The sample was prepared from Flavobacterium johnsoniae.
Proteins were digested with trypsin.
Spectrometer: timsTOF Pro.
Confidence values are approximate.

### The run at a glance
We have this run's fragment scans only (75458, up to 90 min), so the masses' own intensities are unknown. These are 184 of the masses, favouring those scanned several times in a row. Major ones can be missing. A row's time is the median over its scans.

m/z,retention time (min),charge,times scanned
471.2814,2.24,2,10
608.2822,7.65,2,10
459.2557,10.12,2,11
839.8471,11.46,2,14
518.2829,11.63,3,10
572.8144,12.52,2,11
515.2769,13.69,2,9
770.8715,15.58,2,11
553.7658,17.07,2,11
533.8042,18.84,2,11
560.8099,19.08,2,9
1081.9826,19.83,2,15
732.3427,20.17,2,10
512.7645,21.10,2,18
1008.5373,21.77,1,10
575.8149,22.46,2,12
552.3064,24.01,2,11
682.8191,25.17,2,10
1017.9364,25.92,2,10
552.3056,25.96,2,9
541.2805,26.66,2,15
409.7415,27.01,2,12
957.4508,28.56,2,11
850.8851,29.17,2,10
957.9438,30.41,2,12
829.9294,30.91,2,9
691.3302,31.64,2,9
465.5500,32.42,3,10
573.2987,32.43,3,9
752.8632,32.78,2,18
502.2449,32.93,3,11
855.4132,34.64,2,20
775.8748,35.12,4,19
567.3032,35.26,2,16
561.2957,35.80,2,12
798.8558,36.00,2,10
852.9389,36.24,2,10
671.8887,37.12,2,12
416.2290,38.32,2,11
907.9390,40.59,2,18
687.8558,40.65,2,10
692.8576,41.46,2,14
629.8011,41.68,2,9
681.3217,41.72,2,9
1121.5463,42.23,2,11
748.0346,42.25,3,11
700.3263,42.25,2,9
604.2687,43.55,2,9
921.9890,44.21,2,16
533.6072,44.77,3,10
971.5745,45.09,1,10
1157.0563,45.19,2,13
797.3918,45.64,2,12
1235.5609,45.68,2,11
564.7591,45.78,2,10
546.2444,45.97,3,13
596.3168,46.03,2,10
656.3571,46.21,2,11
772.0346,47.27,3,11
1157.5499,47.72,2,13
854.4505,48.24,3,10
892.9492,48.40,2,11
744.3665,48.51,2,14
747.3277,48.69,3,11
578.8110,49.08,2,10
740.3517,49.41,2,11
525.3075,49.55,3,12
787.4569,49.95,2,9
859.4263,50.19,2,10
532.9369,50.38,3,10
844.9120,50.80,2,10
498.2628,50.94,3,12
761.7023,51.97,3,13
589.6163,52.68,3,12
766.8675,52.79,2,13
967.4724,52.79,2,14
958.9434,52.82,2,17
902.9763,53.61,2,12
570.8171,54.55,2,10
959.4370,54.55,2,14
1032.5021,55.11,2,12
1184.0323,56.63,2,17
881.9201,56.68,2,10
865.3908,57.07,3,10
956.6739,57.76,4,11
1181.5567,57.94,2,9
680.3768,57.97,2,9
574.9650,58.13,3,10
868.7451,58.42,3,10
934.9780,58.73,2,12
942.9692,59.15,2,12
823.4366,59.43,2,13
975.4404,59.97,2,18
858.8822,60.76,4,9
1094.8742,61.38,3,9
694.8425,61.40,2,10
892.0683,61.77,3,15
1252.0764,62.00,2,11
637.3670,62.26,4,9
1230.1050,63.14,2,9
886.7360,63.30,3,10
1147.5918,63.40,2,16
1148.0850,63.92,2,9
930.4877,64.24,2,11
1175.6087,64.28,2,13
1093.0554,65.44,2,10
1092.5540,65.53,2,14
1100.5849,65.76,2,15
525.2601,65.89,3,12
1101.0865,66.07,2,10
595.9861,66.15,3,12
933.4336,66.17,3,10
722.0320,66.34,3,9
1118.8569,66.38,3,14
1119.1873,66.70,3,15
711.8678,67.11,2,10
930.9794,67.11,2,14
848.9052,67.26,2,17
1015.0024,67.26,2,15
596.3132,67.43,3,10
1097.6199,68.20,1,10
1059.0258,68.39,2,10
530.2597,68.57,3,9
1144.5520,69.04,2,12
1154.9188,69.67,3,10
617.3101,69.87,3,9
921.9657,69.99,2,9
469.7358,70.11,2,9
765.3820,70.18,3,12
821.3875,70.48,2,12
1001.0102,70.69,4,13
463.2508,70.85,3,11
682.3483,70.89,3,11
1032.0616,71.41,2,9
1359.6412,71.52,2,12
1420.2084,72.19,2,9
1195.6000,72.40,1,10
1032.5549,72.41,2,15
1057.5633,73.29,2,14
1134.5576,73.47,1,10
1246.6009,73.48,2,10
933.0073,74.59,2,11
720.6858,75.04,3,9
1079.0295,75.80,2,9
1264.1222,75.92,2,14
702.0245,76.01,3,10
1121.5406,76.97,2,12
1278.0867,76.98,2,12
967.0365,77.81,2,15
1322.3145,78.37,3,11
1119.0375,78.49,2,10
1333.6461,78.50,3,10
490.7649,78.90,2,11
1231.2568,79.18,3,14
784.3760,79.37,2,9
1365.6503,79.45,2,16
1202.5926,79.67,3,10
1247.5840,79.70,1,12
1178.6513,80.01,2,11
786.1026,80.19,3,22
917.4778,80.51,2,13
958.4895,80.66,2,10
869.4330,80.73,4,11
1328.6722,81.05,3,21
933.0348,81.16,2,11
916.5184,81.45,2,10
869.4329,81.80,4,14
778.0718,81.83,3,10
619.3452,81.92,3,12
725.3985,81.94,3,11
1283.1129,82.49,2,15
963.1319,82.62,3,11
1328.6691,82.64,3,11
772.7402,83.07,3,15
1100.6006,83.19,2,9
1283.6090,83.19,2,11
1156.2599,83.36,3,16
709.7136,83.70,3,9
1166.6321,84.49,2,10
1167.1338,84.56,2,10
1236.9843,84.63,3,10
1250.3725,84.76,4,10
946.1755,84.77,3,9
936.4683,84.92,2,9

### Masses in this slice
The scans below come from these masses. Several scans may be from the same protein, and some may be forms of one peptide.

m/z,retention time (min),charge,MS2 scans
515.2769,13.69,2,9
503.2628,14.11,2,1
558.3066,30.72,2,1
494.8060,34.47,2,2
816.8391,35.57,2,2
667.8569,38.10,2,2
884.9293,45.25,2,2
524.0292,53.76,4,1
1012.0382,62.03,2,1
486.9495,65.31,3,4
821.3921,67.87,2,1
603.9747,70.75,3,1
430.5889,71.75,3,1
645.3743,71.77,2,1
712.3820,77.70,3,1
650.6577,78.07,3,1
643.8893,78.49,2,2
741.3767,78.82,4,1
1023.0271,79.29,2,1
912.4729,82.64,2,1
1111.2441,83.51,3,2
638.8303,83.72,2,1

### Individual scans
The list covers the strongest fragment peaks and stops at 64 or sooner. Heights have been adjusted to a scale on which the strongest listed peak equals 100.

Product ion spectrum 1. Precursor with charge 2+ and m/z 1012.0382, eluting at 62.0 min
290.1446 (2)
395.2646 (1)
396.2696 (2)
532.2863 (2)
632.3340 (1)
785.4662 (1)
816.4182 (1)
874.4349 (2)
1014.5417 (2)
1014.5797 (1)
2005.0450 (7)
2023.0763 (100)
First choice: IPAIIYNLNHQNTQIDR
Match probability: 90%
Matched peaks: 290.1446 [y(2)]; 632.3340 [y(5)]; 874.4349 [y(7)]; 395.2646 [b(4)]; 2023.0763 [prec]

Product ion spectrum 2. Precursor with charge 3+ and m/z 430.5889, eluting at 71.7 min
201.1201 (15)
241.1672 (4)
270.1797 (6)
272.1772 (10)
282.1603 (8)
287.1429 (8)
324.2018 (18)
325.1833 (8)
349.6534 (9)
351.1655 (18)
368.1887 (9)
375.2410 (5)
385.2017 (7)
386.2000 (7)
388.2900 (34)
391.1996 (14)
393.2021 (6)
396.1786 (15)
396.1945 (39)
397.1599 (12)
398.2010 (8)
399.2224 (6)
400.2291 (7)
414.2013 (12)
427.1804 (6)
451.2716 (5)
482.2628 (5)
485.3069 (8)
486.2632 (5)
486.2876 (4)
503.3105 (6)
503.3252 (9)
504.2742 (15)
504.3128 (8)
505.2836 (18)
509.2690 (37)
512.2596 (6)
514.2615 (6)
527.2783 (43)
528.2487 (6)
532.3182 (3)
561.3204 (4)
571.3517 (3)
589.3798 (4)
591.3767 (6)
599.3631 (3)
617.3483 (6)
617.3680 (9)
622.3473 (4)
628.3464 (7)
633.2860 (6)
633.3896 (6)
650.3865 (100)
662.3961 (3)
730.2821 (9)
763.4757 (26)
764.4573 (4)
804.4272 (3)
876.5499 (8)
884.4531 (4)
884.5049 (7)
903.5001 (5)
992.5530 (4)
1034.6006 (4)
First choice: QLGDILFDKLK
Match probability: 99%
Matched peaks: 388.2900 [y(3)]; 503.3252 [y(4)]; 650.3865 [y(5)]; 763.4757 [y(6)]; 876.5499 [y(7)]; 414.2013 [b(4)]; 527.2783 [b(5)]; 485.3069 [y(4)-H2O]; 486.2876 [y(4)-NH3]; 396.1945 [b(4)-H2O]; 509.2690 [b(5)-H2O]; 622.3473 [b(6)-H2O]; 884.4531 [b(8)-H2O]; 386.2000 [a(4)]; 391.1996 [int. FDK]; 399.2224 [int. LGDI]

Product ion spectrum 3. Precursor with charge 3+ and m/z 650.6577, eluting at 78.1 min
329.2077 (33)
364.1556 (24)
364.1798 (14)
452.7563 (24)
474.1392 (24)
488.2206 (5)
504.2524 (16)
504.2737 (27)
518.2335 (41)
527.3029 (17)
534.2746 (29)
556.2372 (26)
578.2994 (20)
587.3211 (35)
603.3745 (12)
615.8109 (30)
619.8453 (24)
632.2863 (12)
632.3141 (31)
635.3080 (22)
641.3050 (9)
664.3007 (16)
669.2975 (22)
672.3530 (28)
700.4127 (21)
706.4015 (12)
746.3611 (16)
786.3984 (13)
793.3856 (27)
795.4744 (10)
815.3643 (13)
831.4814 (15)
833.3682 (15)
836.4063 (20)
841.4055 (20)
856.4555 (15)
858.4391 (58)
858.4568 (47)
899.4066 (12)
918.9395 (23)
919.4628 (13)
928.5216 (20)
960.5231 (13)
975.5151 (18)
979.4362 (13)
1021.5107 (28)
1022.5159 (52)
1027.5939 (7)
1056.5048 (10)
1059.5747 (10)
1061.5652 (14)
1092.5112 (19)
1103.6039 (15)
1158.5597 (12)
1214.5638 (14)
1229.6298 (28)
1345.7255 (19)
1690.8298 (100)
First choice: LFDTMIAHYLINPDMR
Match probability: 90%
Matched peaks: 518.2335 [y(4)]; 632.2863 [y(5)]; 858.4568 [y(7)]; 1021.5107 [y(8)]; 1158.5597 [y(9)]; 1229.6298 [y(10)]; 918.9395 [y(15)^2]; 1092.5112 [b(9)]; 364.1798 [y(6)-H2O^2]; 836.4063 [y(14)-H2O^2]

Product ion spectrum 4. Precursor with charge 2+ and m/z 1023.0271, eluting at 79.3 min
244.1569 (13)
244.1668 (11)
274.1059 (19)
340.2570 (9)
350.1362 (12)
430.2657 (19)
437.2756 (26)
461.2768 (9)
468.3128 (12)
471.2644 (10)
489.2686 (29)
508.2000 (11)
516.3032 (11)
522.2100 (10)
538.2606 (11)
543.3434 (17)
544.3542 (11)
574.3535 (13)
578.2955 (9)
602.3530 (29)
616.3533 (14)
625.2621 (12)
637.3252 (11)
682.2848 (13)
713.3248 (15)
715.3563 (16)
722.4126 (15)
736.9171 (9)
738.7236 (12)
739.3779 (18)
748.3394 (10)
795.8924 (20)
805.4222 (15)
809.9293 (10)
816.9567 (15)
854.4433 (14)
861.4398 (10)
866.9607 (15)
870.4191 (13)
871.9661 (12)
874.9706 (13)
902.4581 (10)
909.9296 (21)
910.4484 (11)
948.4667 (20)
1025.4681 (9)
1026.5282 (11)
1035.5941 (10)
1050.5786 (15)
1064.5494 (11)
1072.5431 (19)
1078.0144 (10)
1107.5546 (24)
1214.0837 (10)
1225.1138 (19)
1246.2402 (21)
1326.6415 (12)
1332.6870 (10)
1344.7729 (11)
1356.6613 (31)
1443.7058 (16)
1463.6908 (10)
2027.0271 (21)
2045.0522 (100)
First choice: LIIDFSN[Deamidated]GSVYEYISVPK
Match probability: 95%
Matched peaks: 244.1668 [y(2)]; 430.2657 [y(4)]; 543.3434 [y(5)]; 1356.6613 [y(12)]; 1443.7058 [y(13)]; 795.8924 [y(14)^2]; 909.9296 [y(16)^2]; 340.2570 [b(3)]; 602.3530 [b(5)]; 861.4398 [b(8)]; 948.4667 [b(9)]; 437.2756 [b(4)-H2O]; 2045.0522 [prec]; 350.1362 [int. DFS]; 489.2686 [int. IIDF]

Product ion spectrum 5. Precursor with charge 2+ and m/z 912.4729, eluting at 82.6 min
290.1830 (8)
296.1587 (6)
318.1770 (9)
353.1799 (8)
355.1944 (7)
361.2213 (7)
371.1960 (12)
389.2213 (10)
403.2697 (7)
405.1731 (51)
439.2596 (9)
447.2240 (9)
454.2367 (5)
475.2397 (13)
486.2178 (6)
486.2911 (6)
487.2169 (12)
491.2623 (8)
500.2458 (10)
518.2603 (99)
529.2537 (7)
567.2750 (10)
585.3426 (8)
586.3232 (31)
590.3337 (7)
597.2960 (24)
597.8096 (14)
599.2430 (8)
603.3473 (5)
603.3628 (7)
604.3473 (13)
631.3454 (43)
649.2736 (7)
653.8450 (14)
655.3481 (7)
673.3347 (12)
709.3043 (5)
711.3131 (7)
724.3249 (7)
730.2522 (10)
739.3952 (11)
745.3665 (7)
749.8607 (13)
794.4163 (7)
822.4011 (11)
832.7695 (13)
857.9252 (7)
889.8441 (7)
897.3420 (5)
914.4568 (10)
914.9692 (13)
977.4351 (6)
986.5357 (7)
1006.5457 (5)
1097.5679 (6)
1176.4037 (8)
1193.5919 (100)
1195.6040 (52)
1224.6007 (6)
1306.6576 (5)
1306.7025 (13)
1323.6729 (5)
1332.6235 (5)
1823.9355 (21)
First choice: EAIGFIPWYFNLPEK
Match probability: 90%
Matched peaks: 486.2911 [y(4)]; 1193.5919 [y(9)]; 597.2960 [y(9)^2]; 1306.7025 [y(10)]; 653.8450 [y(10)^2]; 371.1960 [b(4)]; 518.2603 [b(5)]; 631.3454 [b(6)]; 1224.6007 [b(10)]; 355.1944 [y(3)-H2O]; 447.2240 [y(7)-NH3^2]; 296.1587 [b(3)-H2O]; 353.1799 [b(4)-H2O]; 500.2458 [b(5)-H2O]; 603.3473 [a(6)]; 1823.9355 [prec]

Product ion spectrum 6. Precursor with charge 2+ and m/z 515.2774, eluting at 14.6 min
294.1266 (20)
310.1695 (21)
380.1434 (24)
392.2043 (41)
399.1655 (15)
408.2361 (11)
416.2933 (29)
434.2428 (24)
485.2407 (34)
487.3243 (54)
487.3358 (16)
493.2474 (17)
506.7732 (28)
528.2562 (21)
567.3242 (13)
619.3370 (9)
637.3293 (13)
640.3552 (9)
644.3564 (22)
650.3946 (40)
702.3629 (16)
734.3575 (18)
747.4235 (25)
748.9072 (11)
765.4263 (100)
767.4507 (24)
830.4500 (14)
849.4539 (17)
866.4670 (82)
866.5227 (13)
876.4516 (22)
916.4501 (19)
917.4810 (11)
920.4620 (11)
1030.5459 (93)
First choice: YTDYALKR
Match probability: 90%
Matched peaks: 416.2933 [y(3)]; 487.3358 [y(4)]; 650.3946 [y(5)]; 765.4263 [y(6)]; 866.4670 [y(7)]; 380.1434 [b(3)]; 747.4235 [y(6)-H2O]; 849.4539 [y(7)-NH3]

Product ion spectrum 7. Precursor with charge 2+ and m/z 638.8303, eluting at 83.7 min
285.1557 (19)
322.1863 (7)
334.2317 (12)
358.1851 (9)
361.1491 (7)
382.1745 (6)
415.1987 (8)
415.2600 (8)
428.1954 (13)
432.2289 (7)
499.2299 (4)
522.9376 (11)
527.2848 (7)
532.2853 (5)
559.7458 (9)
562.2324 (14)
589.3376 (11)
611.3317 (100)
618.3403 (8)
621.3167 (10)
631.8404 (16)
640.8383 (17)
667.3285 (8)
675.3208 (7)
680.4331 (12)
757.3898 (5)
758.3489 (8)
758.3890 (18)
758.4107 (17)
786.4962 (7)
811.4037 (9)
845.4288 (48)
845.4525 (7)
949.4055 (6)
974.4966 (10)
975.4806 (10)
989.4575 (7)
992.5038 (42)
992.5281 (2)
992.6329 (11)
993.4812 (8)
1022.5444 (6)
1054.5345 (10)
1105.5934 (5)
First choice: NGIFSFFAAFR
Match probability: 99%
Matched peaks: 322.1863 [y(2)]; 611.3317 [y(5)]; 758.3890 [y(6)]; 845.4288 [y(7)]; 992.5038 [y(8)]; 1105.5934 [y(9)]; 285.1557 [b(3)]; 432.2289 [b(4)]; 974.4966 [y(8)-H2O]; 975.4806 [y(8)-NH3]; 415.1987 [b(4)-NH3]; 382.1745 [int. FSF]

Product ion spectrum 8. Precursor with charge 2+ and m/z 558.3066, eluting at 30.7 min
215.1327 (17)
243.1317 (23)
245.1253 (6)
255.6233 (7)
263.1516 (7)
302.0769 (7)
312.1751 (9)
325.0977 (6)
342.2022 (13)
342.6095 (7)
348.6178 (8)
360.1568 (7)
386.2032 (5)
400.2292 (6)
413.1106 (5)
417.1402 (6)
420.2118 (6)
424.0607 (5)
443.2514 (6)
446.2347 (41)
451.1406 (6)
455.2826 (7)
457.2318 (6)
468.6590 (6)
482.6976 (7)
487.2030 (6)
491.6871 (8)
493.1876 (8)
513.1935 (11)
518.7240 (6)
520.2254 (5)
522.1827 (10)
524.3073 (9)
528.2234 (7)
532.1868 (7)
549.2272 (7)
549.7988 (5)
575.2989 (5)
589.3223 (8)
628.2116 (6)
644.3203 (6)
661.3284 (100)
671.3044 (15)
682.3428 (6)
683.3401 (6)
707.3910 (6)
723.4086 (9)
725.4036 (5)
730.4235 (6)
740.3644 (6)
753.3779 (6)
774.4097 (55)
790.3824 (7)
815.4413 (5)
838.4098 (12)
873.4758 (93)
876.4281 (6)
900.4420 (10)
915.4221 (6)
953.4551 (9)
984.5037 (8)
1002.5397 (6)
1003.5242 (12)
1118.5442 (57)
First choice: IEVITNPSSR
Match probability: 99%
Matched peaks: 446.2347 [y(4)]; 661.3284 [y(6)]; 774.4097 [y(7)]; 873.4758 [y(8)]; 1002.5397 [y(9)]; 243.1317 [b(2)]; 342.2022 [b(3)]; 455.2826 [b(4)]; 245.1253 [y(2)-NH3]; 984.5037 [y(9)-H2O]; 549.7988 [prec-NH3^2]; 443.2514 [int. EVIT]

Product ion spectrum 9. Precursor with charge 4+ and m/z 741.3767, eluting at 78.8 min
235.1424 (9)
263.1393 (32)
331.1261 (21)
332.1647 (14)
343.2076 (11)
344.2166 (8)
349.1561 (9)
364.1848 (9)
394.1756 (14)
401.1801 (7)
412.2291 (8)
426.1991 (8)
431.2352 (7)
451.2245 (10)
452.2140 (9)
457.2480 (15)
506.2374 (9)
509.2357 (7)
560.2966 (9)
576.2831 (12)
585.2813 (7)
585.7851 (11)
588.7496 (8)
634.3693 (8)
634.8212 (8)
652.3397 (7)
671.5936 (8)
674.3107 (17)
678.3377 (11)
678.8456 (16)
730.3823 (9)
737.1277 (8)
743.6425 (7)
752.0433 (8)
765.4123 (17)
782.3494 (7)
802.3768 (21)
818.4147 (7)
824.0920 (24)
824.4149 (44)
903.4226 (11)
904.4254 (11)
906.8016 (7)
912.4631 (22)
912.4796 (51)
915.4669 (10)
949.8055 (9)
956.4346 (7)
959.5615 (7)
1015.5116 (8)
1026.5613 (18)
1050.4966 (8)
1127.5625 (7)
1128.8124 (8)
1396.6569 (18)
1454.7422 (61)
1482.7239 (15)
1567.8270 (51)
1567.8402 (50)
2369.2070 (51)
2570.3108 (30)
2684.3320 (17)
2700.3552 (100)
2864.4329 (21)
First choice: VYMVTPDKDFAQLVSENIFMYKPAR
Match probability: 99%
Matched peaks: 343.2076 [y(3)]; 634.3693 [y(5)]; 765.4123 [y(6)]; 912.4796 [y(7)]; 634.8212 [y(10)^2]; 678.3377 [y(11)^2]; 1454.7422 [y(12)]; 1567.8270 [y(13)]; 2369.2070 [y(20)]; 824.0920 [y(21)^3]; 2700.3552 [y(23)]; 263.1393 [b(2)]; 394.1756 [b(3)]; 912.4631 [b(16)^2]; 1127.5625 [y(19)-H2O^2]; 576.2831 [b(5)-H2O]; 235.1424 [a(2)]; 737.1277 [prec-NH3^4]; 331.1261 [int. SEN]; 332.1647 [int. MVT]; 674.3107 [int. PDKDFA]; 678.8456 [y(11)^2 isotope]

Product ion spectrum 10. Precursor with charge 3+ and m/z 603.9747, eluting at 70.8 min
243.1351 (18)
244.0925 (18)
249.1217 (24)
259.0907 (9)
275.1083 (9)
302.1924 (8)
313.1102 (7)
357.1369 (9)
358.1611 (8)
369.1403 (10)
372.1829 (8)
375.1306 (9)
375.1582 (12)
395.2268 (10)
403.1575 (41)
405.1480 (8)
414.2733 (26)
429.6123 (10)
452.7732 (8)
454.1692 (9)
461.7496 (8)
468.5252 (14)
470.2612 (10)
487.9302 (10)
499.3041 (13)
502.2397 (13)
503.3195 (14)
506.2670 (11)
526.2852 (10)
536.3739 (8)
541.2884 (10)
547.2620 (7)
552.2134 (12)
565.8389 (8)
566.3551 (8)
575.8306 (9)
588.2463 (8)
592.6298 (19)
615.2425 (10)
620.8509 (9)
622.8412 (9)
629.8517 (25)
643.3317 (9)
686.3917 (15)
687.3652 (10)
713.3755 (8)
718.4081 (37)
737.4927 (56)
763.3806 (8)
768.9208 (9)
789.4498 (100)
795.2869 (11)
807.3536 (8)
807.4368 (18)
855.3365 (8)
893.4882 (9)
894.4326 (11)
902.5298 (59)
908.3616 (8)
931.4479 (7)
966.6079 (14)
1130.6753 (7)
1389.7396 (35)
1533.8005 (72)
First choice: EFGSMENLLANTDKLK
Match probability: 99%
Matched peaks: 503.3195 [y(4)]; 718.4081 [y(6)]; 789.4498 [y(7)]; 395.2268 [y(7)^2]; 902.5298 [y(8)]; 629.8517 [y(11)^2]; 1389.7396 [y(12)]; 1533.8005 [y(14)]; 552.2134 [b(5)]; 795.2869 [b(7)]; 499.3041 [y(9)-H2O^2]; 620.8509 [y(11)-H2O^2]; 403.1575 [b(4)-H2O]; 249.1217 [a(2)]; 244.0925 [int. EN]; 375.1306 [int. MEN]; 470.2612 [int. ENLL]

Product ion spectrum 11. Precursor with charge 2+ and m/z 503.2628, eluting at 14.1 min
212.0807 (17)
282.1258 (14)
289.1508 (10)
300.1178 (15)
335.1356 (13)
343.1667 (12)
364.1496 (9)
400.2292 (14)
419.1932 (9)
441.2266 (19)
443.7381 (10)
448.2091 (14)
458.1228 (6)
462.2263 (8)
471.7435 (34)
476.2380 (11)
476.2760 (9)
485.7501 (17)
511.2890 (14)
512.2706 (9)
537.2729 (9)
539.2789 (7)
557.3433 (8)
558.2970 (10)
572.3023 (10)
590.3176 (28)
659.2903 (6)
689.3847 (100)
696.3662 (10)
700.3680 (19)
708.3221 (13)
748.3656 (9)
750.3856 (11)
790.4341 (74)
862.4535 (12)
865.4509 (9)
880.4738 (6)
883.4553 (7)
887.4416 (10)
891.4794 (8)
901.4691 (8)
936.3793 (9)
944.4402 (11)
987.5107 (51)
First choice: NTTVNELSK
Match probability: 99%
Matched peaks: 476.2760 [y(4)]; 590.3176 [y(5)]; 689.3847 [y(6)]; 790.4341 [y(7)]; 891.4794 [y(8)]; 572.3023 [y(5)-H2O]; 300.1178 [b(3)-NH3]; 289.1508 [a(3)]

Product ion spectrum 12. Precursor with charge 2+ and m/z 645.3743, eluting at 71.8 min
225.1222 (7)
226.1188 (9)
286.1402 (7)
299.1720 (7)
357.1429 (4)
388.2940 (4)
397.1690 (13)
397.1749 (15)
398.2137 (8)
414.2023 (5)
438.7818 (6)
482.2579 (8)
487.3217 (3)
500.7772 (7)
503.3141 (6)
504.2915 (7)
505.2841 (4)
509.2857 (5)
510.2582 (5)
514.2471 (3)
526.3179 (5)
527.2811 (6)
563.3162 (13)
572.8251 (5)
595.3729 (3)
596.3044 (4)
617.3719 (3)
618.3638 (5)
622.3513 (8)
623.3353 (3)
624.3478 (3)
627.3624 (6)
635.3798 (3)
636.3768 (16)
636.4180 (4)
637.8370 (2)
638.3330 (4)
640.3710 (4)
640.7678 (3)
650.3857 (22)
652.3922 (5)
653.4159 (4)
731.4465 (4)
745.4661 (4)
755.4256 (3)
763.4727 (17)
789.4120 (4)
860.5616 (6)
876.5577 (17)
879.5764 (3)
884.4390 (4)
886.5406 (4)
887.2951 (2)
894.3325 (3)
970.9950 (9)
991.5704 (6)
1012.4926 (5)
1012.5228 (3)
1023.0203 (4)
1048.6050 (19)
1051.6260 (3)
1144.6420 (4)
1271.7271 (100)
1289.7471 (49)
Same neutral mass as scan 2, in a different charge state and at about the same time. The peaks in common include that scan's b(4), b(5), y(3), y(4), y(5), y(6) and y(7).
First choice: QLGDILFDKLK
Match probability: 99%
Matched peaks: 388.2940 [y(3)]; 503.3141 [y(4)]; 650.3857 [y(5)]; 763.4727 [y(6)]; 876.5577 [y(7)]; 438.7818 [y(7)^2]; 991.5704 [y(8)]; 1048.6050 [y(9)]; 299.1720 [b(3)]; 414.2023 [b(4)]; 527.2811 [b(5)]; 640.3710 [b(6)]; 745.4661 [y(6)-H2O]; 1144.6420 [y(10)-NH3]; 572.8251 [y(10)-NH3^2]; 225.1222 [b(2)-NH3]; 397.1690 [b(4)-NH3]; 510.2582 [b(5)-NH3]; 622.3513 [b(6)-H2O]; 623.3353 [b(6)-NH3]; 884.4390 [b(8)-H2O]; 563.3162 [b(10)-H2O^2]; 636.3768 [prec-H2O^2]; 1289.7471 [prec]; 286.1402 [int. LGD]

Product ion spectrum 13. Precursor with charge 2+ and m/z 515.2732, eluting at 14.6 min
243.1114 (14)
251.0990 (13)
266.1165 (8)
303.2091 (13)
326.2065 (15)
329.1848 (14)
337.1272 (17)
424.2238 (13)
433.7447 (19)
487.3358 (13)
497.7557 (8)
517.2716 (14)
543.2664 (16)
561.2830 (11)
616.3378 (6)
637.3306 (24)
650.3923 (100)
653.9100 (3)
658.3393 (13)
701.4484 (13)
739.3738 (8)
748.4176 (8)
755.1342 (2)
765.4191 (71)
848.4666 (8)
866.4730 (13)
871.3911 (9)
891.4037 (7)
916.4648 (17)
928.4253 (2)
Same precursor as scan 6 and at about the same time. The peaks in common include that scan's y(4), y(5), y(6) and y(7).
First choice: YTDYALKR
Match probability: 99%
Matched peaks: 303.2091 [y(2)]; 487.3358 [y(4)]; 650.3923 [y(5)]; 765.4191 [y(6)]; 866.4730 [y(7)]; 433.7447 [y(7)^2]; 848.4666 [y(7)-H2O]

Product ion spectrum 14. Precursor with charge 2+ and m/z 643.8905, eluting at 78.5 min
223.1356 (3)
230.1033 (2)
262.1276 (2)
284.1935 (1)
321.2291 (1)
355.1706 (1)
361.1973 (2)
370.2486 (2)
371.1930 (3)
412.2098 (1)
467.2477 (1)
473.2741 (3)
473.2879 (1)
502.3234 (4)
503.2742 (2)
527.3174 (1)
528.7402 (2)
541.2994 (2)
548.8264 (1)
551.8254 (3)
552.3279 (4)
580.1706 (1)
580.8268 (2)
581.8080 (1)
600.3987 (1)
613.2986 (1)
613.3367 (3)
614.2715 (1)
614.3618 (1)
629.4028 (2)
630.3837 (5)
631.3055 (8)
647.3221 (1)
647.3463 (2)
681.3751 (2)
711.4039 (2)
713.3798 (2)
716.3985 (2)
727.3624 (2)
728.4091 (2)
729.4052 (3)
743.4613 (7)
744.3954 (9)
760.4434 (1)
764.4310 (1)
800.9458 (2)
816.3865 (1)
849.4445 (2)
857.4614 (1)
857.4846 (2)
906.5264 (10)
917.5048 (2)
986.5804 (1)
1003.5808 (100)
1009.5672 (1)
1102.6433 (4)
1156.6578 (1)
First choice: IAVPYIQELLK
Match probability: 99%
Matched peaks: 502.3234 [y(4)]; 630.3837 [y(5)]; 743.4613 [y(6)]; 906.5264 [y(7)]; 1003.5808 [y(8)]; 1102.6433 [y(9)]; 551.8254 [y(9)^2]; 284.1935 [b(3)]; 1156.6578 [y(10)-NH3]; 1009.5672 [b(9)-H2O]; 371.1930 [int. IQE]; 473.2741 [int. VPYI]; 631.3055 [int. PYIQE]; 552.3279 [y(9)^2 isotope]

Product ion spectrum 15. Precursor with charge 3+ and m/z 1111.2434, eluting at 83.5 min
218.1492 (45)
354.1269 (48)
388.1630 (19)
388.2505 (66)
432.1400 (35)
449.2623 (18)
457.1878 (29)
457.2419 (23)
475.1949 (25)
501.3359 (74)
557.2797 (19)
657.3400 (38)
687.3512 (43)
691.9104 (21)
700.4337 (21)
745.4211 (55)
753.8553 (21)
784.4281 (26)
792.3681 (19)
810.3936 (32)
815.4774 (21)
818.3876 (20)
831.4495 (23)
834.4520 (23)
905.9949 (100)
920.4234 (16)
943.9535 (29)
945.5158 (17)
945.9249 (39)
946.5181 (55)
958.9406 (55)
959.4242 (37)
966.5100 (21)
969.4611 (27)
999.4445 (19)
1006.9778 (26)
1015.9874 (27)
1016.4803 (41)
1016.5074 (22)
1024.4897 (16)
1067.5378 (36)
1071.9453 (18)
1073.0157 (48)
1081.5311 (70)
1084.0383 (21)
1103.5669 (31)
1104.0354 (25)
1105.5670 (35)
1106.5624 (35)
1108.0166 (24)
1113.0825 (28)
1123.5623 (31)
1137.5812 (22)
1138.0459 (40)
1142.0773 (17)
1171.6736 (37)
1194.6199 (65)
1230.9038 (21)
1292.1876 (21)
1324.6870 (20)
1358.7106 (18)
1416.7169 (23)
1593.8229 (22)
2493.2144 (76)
First choice: GGLC[Carbamidomethyl]SVLMTIDKIDNDDSILILNSDQIIQK
Match probability: 90%
Matched peaks: 388.2505 [y(3)]; 501.3359 [y(4)]; 831.4495 [y(7)]; 945.5158 [y(8)]; 1171.6736 [y(10)]; 388.1630 [b(4)]; 475.1949 [b(5)]; 687.3512 [b(7)]; 818.3876 [b(8)]; 1024.4897 [b(19)^2]; 1137.5812 [b(21)^2]; 905.9949 [y(16)-H2O^2]; 1142.0773 [y(20)-NH3^2]; 457.1878 [b(5)-H2O]; 958.9406 [b(18)-H2O^2]; 959.4242 [b(18)-NH3^2]; 1015.9874 [b(19)-NH3^2]; 1105.5670 [prec-NH3^3]; 1016.4803 [b(19)-NH3^2 isotope]

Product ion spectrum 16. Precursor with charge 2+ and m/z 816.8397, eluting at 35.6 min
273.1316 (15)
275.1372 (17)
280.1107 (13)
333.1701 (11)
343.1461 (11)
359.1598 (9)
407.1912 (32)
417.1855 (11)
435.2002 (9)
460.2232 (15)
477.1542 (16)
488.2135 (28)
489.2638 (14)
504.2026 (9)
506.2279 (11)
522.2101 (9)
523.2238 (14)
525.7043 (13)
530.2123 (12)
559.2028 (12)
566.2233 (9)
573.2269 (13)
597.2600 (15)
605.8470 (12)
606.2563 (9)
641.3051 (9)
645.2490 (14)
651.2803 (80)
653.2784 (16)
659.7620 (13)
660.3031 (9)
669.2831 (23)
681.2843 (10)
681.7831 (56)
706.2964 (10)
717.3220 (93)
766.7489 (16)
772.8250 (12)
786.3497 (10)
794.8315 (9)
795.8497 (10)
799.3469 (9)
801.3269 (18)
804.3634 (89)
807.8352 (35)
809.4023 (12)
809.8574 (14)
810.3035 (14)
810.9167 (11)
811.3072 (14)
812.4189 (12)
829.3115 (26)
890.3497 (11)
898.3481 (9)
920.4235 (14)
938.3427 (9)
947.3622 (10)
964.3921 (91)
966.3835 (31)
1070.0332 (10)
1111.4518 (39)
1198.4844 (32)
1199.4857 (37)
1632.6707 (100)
First choice: DGVYSFC[Carbamidomethyl]SGGDQNAR
Match probability: 99%
Matched peaks: 660.3031 [y(6)]; 717.3220 [y(7)]; 359.1598 [y(7)^2]; 804.3634 [y(8)]; 964.3921 [y(9)]; 1111.4518 [y(10)]; 1198.4844 [y(11)]; 681.2843 [y(12)^2]; 522.2101 [b(5)]; 669.2831 [b(6)]; 829.3115 [b(7)]; 786.3497 [y(8)-H2O]; 947.3622 [y(9)-NH3]; 504.2026 [b(5)-H2O]; 651.2803 [b(6)-H2O]; 811.3072 [b(7)-H2O]; 898.3481 [b(8)-H2O]; 807.8352 [prec-H2O^2]; 1632.6707 [prec]; 407.1912 [int. GVYS]; 1199.4857 [y(11) isotope]

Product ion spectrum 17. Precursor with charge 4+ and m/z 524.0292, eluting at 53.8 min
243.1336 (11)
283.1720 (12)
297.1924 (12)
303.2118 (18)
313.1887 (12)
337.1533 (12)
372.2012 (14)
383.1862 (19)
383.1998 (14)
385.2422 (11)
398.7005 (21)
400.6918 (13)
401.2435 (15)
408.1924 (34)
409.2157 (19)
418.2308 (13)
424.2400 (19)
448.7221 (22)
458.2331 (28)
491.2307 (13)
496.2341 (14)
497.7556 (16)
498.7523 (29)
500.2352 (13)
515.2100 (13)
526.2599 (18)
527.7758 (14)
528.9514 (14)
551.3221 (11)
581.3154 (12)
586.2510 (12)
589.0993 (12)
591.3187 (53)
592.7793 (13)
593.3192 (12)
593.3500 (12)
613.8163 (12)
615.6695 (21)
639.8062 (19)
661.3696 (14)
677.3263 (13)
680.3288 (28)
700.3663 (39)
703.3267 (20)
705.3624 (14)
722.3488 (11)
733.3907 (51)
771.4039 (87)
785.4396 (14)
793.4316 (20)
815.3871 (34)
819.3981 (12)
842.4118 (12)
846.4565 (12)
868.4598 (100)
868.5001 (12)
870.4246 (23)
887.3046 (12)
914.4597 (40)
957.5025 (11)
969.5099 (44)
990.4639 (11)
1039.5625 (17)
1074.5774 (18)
First choice: unknown

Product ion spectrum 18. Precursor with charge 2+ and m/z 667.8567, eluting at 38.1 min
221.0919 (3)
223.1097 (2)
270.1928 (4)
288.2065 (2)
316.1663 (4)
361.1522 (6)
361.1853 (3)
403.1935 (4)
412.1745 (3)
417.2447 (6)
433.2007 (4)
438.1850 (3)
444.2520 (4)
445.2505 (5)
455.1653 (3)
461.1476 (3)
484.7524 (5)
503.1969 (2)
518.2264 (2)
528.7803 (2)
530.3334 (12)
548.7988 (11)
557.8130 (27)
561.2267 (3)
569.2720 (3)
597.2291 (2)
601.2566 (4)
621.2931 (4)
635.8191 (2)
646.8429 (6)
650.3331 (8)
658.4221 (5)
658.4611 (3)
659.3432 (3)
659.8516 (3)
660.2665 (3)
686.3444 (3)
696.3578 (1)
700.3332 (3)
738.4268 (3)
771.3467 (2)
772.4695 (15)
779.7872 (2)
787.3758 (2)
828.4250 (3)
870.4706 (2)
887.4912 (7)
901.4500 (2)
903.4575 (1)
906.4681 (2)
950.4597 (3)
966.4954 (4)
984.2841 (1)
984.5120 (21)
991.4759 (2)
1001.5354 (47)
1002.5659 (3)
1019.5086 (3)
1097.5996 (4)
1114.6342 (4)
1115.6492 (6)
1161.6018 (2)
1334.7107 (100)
First choice: GYINDNKIELR
Match probability: 99%
Matched peaks: 288.2065 [y(2)]; 417.2447 [y(3)]; 530.3334 [y(4)]; 658.4221 [y(5)]; 772.4695 [y(6)]; 887.4912 [y(7)]; 444.2520 [y(7)^2]; 1001.5354 [y(8)]; 1114.6342 [y(9)]; 557.8130 [y(9)^2]; 221.0919 [b(2)]; 403.1935 [b(7)^2]; 270.1928 [y(2)-H2O]; 870.4706 [y(7)-NH3]; 984.5120 [y(8)-NH3]; 1097.5996 [y(9)-NH3]; 548.7988 [y(9)-H2O^2]; 316.1663 [b(3)-H2O]; 660.2665 [b(6)-NH3]; 787.3758 [b(7)-H2O]; 901.4500 [b(8)-NH3]; 659.3432 [prec-NH3^2]; 1334.7107 [prec]

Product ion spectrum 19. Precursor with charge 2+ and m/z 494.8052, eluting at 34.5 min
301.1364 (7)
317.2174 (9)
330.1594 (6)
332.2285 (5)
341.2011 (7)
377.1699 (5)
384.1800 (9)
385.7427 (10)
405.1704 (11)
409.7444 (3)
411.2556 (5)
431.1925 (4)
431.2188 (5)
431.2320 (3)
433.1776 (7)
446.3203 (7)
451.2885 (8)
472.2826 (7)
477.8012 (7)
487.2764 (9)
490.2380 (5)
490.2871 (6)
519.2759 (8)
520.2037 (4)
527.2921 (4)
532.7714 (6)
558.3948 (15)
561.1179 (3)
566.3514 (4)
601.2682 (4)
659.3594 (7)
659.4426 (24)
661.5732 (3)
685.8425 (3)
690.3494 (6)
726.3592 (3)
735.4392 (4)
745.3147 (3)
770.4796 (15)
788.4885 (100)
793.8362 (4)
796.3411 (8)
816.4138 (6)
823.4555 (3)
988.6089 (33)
First choice: SIETLIGKK
Match probability: 99%
Matched peaks: 332.2285 [y(3)]; 558.3948 [y(5)]; 659.4426 [y(6)]; 788.4885 [y(7)]; 451.2885 [y(8)^2]; 330.1594 [b(3)]; 431.2188 [b(4)]; 770.4796 [y(7)-H2O]; 385.7427 [y(7)-H2O^2]

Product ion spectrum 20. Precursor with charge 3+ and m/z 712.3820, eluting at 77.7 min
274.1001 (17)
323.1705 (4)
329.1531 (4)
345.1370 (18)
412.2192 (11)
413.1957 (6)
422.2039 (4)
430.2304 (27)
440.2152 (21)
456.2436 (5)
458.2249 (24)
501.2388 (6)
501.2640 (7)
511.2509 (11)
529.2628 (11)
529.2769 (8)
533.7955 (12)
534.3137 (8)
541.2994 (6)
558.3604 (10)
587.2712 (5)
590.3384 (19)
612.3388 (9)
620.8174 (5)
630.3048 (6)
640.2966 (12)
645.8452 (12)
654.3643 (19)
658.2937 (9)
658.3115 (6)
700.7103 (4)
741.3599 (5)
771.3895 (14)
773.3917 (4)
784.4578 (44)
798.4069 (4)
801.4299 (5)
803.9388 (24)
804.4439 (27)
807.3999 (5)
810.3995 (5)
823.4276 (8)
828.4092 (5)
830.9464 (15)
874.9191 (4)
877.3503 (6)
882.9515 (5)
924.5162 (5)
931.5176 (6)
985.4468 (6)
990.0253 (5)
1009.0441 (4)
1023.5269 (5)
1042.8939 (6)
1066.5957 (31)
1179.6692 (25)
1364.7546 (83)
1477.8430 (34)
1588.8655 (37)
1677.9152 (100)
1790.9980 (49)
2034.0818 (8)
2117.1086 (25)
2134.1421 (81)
First choice: no reliable match

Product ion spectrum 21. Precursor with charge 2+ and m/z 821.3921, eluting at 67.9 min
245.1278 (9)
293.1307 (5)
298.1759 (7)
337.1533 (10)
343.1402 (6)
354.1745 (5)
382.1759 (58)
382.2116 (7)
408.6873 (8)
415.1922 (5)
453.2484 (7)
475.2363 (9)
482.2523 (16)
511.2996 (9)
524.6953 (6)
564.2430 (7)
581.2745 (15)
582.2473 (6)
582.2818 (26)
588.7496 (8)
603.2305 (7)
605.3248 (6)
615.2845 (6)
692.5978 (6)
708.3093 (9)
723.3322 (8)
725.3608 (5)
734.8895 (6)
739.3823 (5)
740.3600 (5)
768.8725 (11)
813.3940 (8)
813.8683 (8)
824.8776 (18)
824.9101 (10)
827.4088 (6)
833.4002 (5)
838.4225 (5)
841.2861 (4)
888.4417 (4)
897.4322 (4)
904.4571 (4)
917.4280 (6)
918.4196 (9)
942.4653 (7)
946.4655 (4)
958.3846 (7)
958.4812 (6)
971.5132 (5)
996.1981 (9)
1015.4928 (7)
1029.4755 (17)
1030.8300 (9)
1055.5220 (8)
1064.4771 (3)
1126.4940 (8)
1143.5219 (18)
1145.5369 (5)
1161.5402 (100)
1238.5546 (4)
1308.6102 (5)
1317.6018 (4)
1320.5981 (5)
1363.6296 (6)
First choice: AFYVPFPESQEEAK
Match probability: 90%
Matched peaks: 917.4280 [y(8)]; 1064.4771 [y(9)]; 1161.5402 [y(10)]; 581.2745 [y(10)^2]; 382.1759 [b(3)]; 725.3608 [b(6)]; 1143.5219 [y(10)-H2O]; 354.1745 [a(3)]

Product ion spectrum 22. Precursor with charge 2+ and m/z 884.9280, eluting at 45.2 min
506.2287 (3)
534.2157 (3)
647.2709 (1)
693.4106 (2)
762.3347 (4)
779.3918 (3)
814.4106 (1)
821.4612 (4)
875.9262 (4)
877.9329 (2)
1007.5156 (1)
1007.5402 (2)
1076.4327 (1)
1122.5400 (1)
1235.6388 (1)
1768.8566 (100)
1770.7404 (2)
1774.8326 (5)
First choice: KYTC[Carbamidomethyl]IIIDDDEIDR
Match probability: 60%
Matched peaks: 762.3347 [y(6)]; 1007.5156 [b(8)]; 1122.5400 [b(9)]; 875.9262 [prec-H2O^2]

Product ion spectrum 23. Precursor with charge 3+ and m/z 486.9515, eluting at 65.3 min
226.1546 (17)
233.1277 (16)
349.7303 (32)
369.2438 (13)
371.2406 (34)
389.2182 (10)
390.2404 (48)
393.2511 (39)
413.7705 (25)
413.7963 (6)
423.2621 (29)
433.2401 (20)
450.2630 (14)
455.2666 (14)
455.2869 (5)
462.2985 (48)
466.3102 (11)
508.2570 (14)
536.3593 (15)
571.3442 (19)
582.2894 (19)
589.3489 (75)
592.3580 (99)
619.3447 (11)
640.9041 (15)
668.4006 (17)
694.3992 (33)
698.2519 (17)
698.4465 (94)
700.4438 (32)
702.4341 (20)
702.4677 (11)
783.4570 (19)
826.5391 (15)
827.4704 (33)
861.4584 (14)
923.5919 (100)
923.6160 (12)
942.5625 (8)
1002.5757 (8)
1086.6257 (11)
First choice: AGFPYPKPLVEIK
Match probability: 90%
Matched peaks: 698.4465 [y(6)]; 349.7303 [y(6)^2]; 826.5391 [y(7)]; 413.7705 [y(7)^2]; 923.5919 [y(8)]; 462.2985 [y(8)^2]; 592.3580 [y(10)^2]; 694.3992 [y(12)^2]; 226.1546 [int. PK]; 389.2182 [int. YPK]; 455.2869 [int. LVEI]

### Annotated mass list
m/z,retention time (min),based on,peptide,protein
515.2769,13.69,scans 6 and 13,YTDYALKR,a variant or close relative of Phosphoglycerol transferase MdoB (A0A1M6Y1X4)
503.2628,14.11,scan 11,NTTVNELSK,Phosphoglycerol transferase MdoB (A0A1M6Y1X4)
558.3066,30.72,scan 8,IEVITNPSSR,TonB-dependent receptor (A5FBD0)
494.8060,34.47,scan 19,SIETLIGKK,polA
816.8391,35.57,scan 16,DGVYSFC[Carbamidomethyl]SGGDQNAR,menB
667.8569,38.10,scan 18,GYINDNKIELR,Lipoprotein (A0A1M5NWZ3)
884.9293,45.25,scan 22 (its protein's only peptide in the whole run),KYTC[Carbamidomethyl]IIIDDDEIDR (uncertain),"Two component transcriptional regulator, LytTR family (A5FKA0), if the peptide is right (rests on one peptide)"
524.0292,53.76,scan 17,unknown,-
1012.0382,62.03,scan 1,IPAIIYNLNHQNTQIDR,Phosphoglycerol transferase MdoB (A0A1M6Y1X4)
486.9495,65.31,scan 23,AGFPYPKPLVEIK,Nucleotidyl transferase (A5FN27)
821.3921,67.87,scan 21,AFYVPFPESQEEAK,polA
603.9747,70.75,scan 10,EFGSMENLLANTDKLK,polA
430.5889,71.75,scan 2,QLGDILFDKLK,polA
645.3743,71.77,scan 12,QLGDILFDKLK,polA
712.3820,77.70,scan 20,unknown,-
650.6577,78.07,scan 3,LFDTMIAHYLINPDMR,polA
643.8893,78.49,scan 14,IAVPYIQELLK,polA
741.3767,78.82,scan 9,VYMVTPDKDFAQLVSENIFMYKPAR,polA
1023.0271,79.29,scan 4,LIIDFSN[Deamidated]GSVYEYISVPK,DnaJ domain-containing protein (A0A1M6YBL3)
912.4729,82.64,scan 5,EAIGFIPWYFNLPEK,Hypothetical lipoprotein (A5FCI3)
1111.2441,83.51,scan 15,GGLC[Carbamidomethyl]SVLMTIDKIDNDDSILILNSDQIIQK,Nucleotidyl transferase (A5FN27)
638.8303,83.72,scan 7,NGIFSFFAAFR,Phosphoglycerol transferase MdoB (A0A1M6Y1X4)

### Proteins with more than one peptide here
- Scans 1, 6, 7, 11 and 13: 4 peptides of Phosphoglycerol transferase MdoB (SAMN05444388_1256, A0A1M6Y1X4) or of its close relatives.
- Scans 2, 3, 9, 10, 12, 14, 19 and 21: 7 peptides of DNA polymerase I (polA, A5FJH6). These scans cover residues 90-100, 132-156, 212-227, 405-418, 458-473, 490-498 and 603-613 of its 949 residues.
- Scans 15 and 23: 2 peptides of Nucleotidyl transferase (Fjoh_0349, A5FN27). These scans cover residues 18-30 and 87-116 of its 240 residues.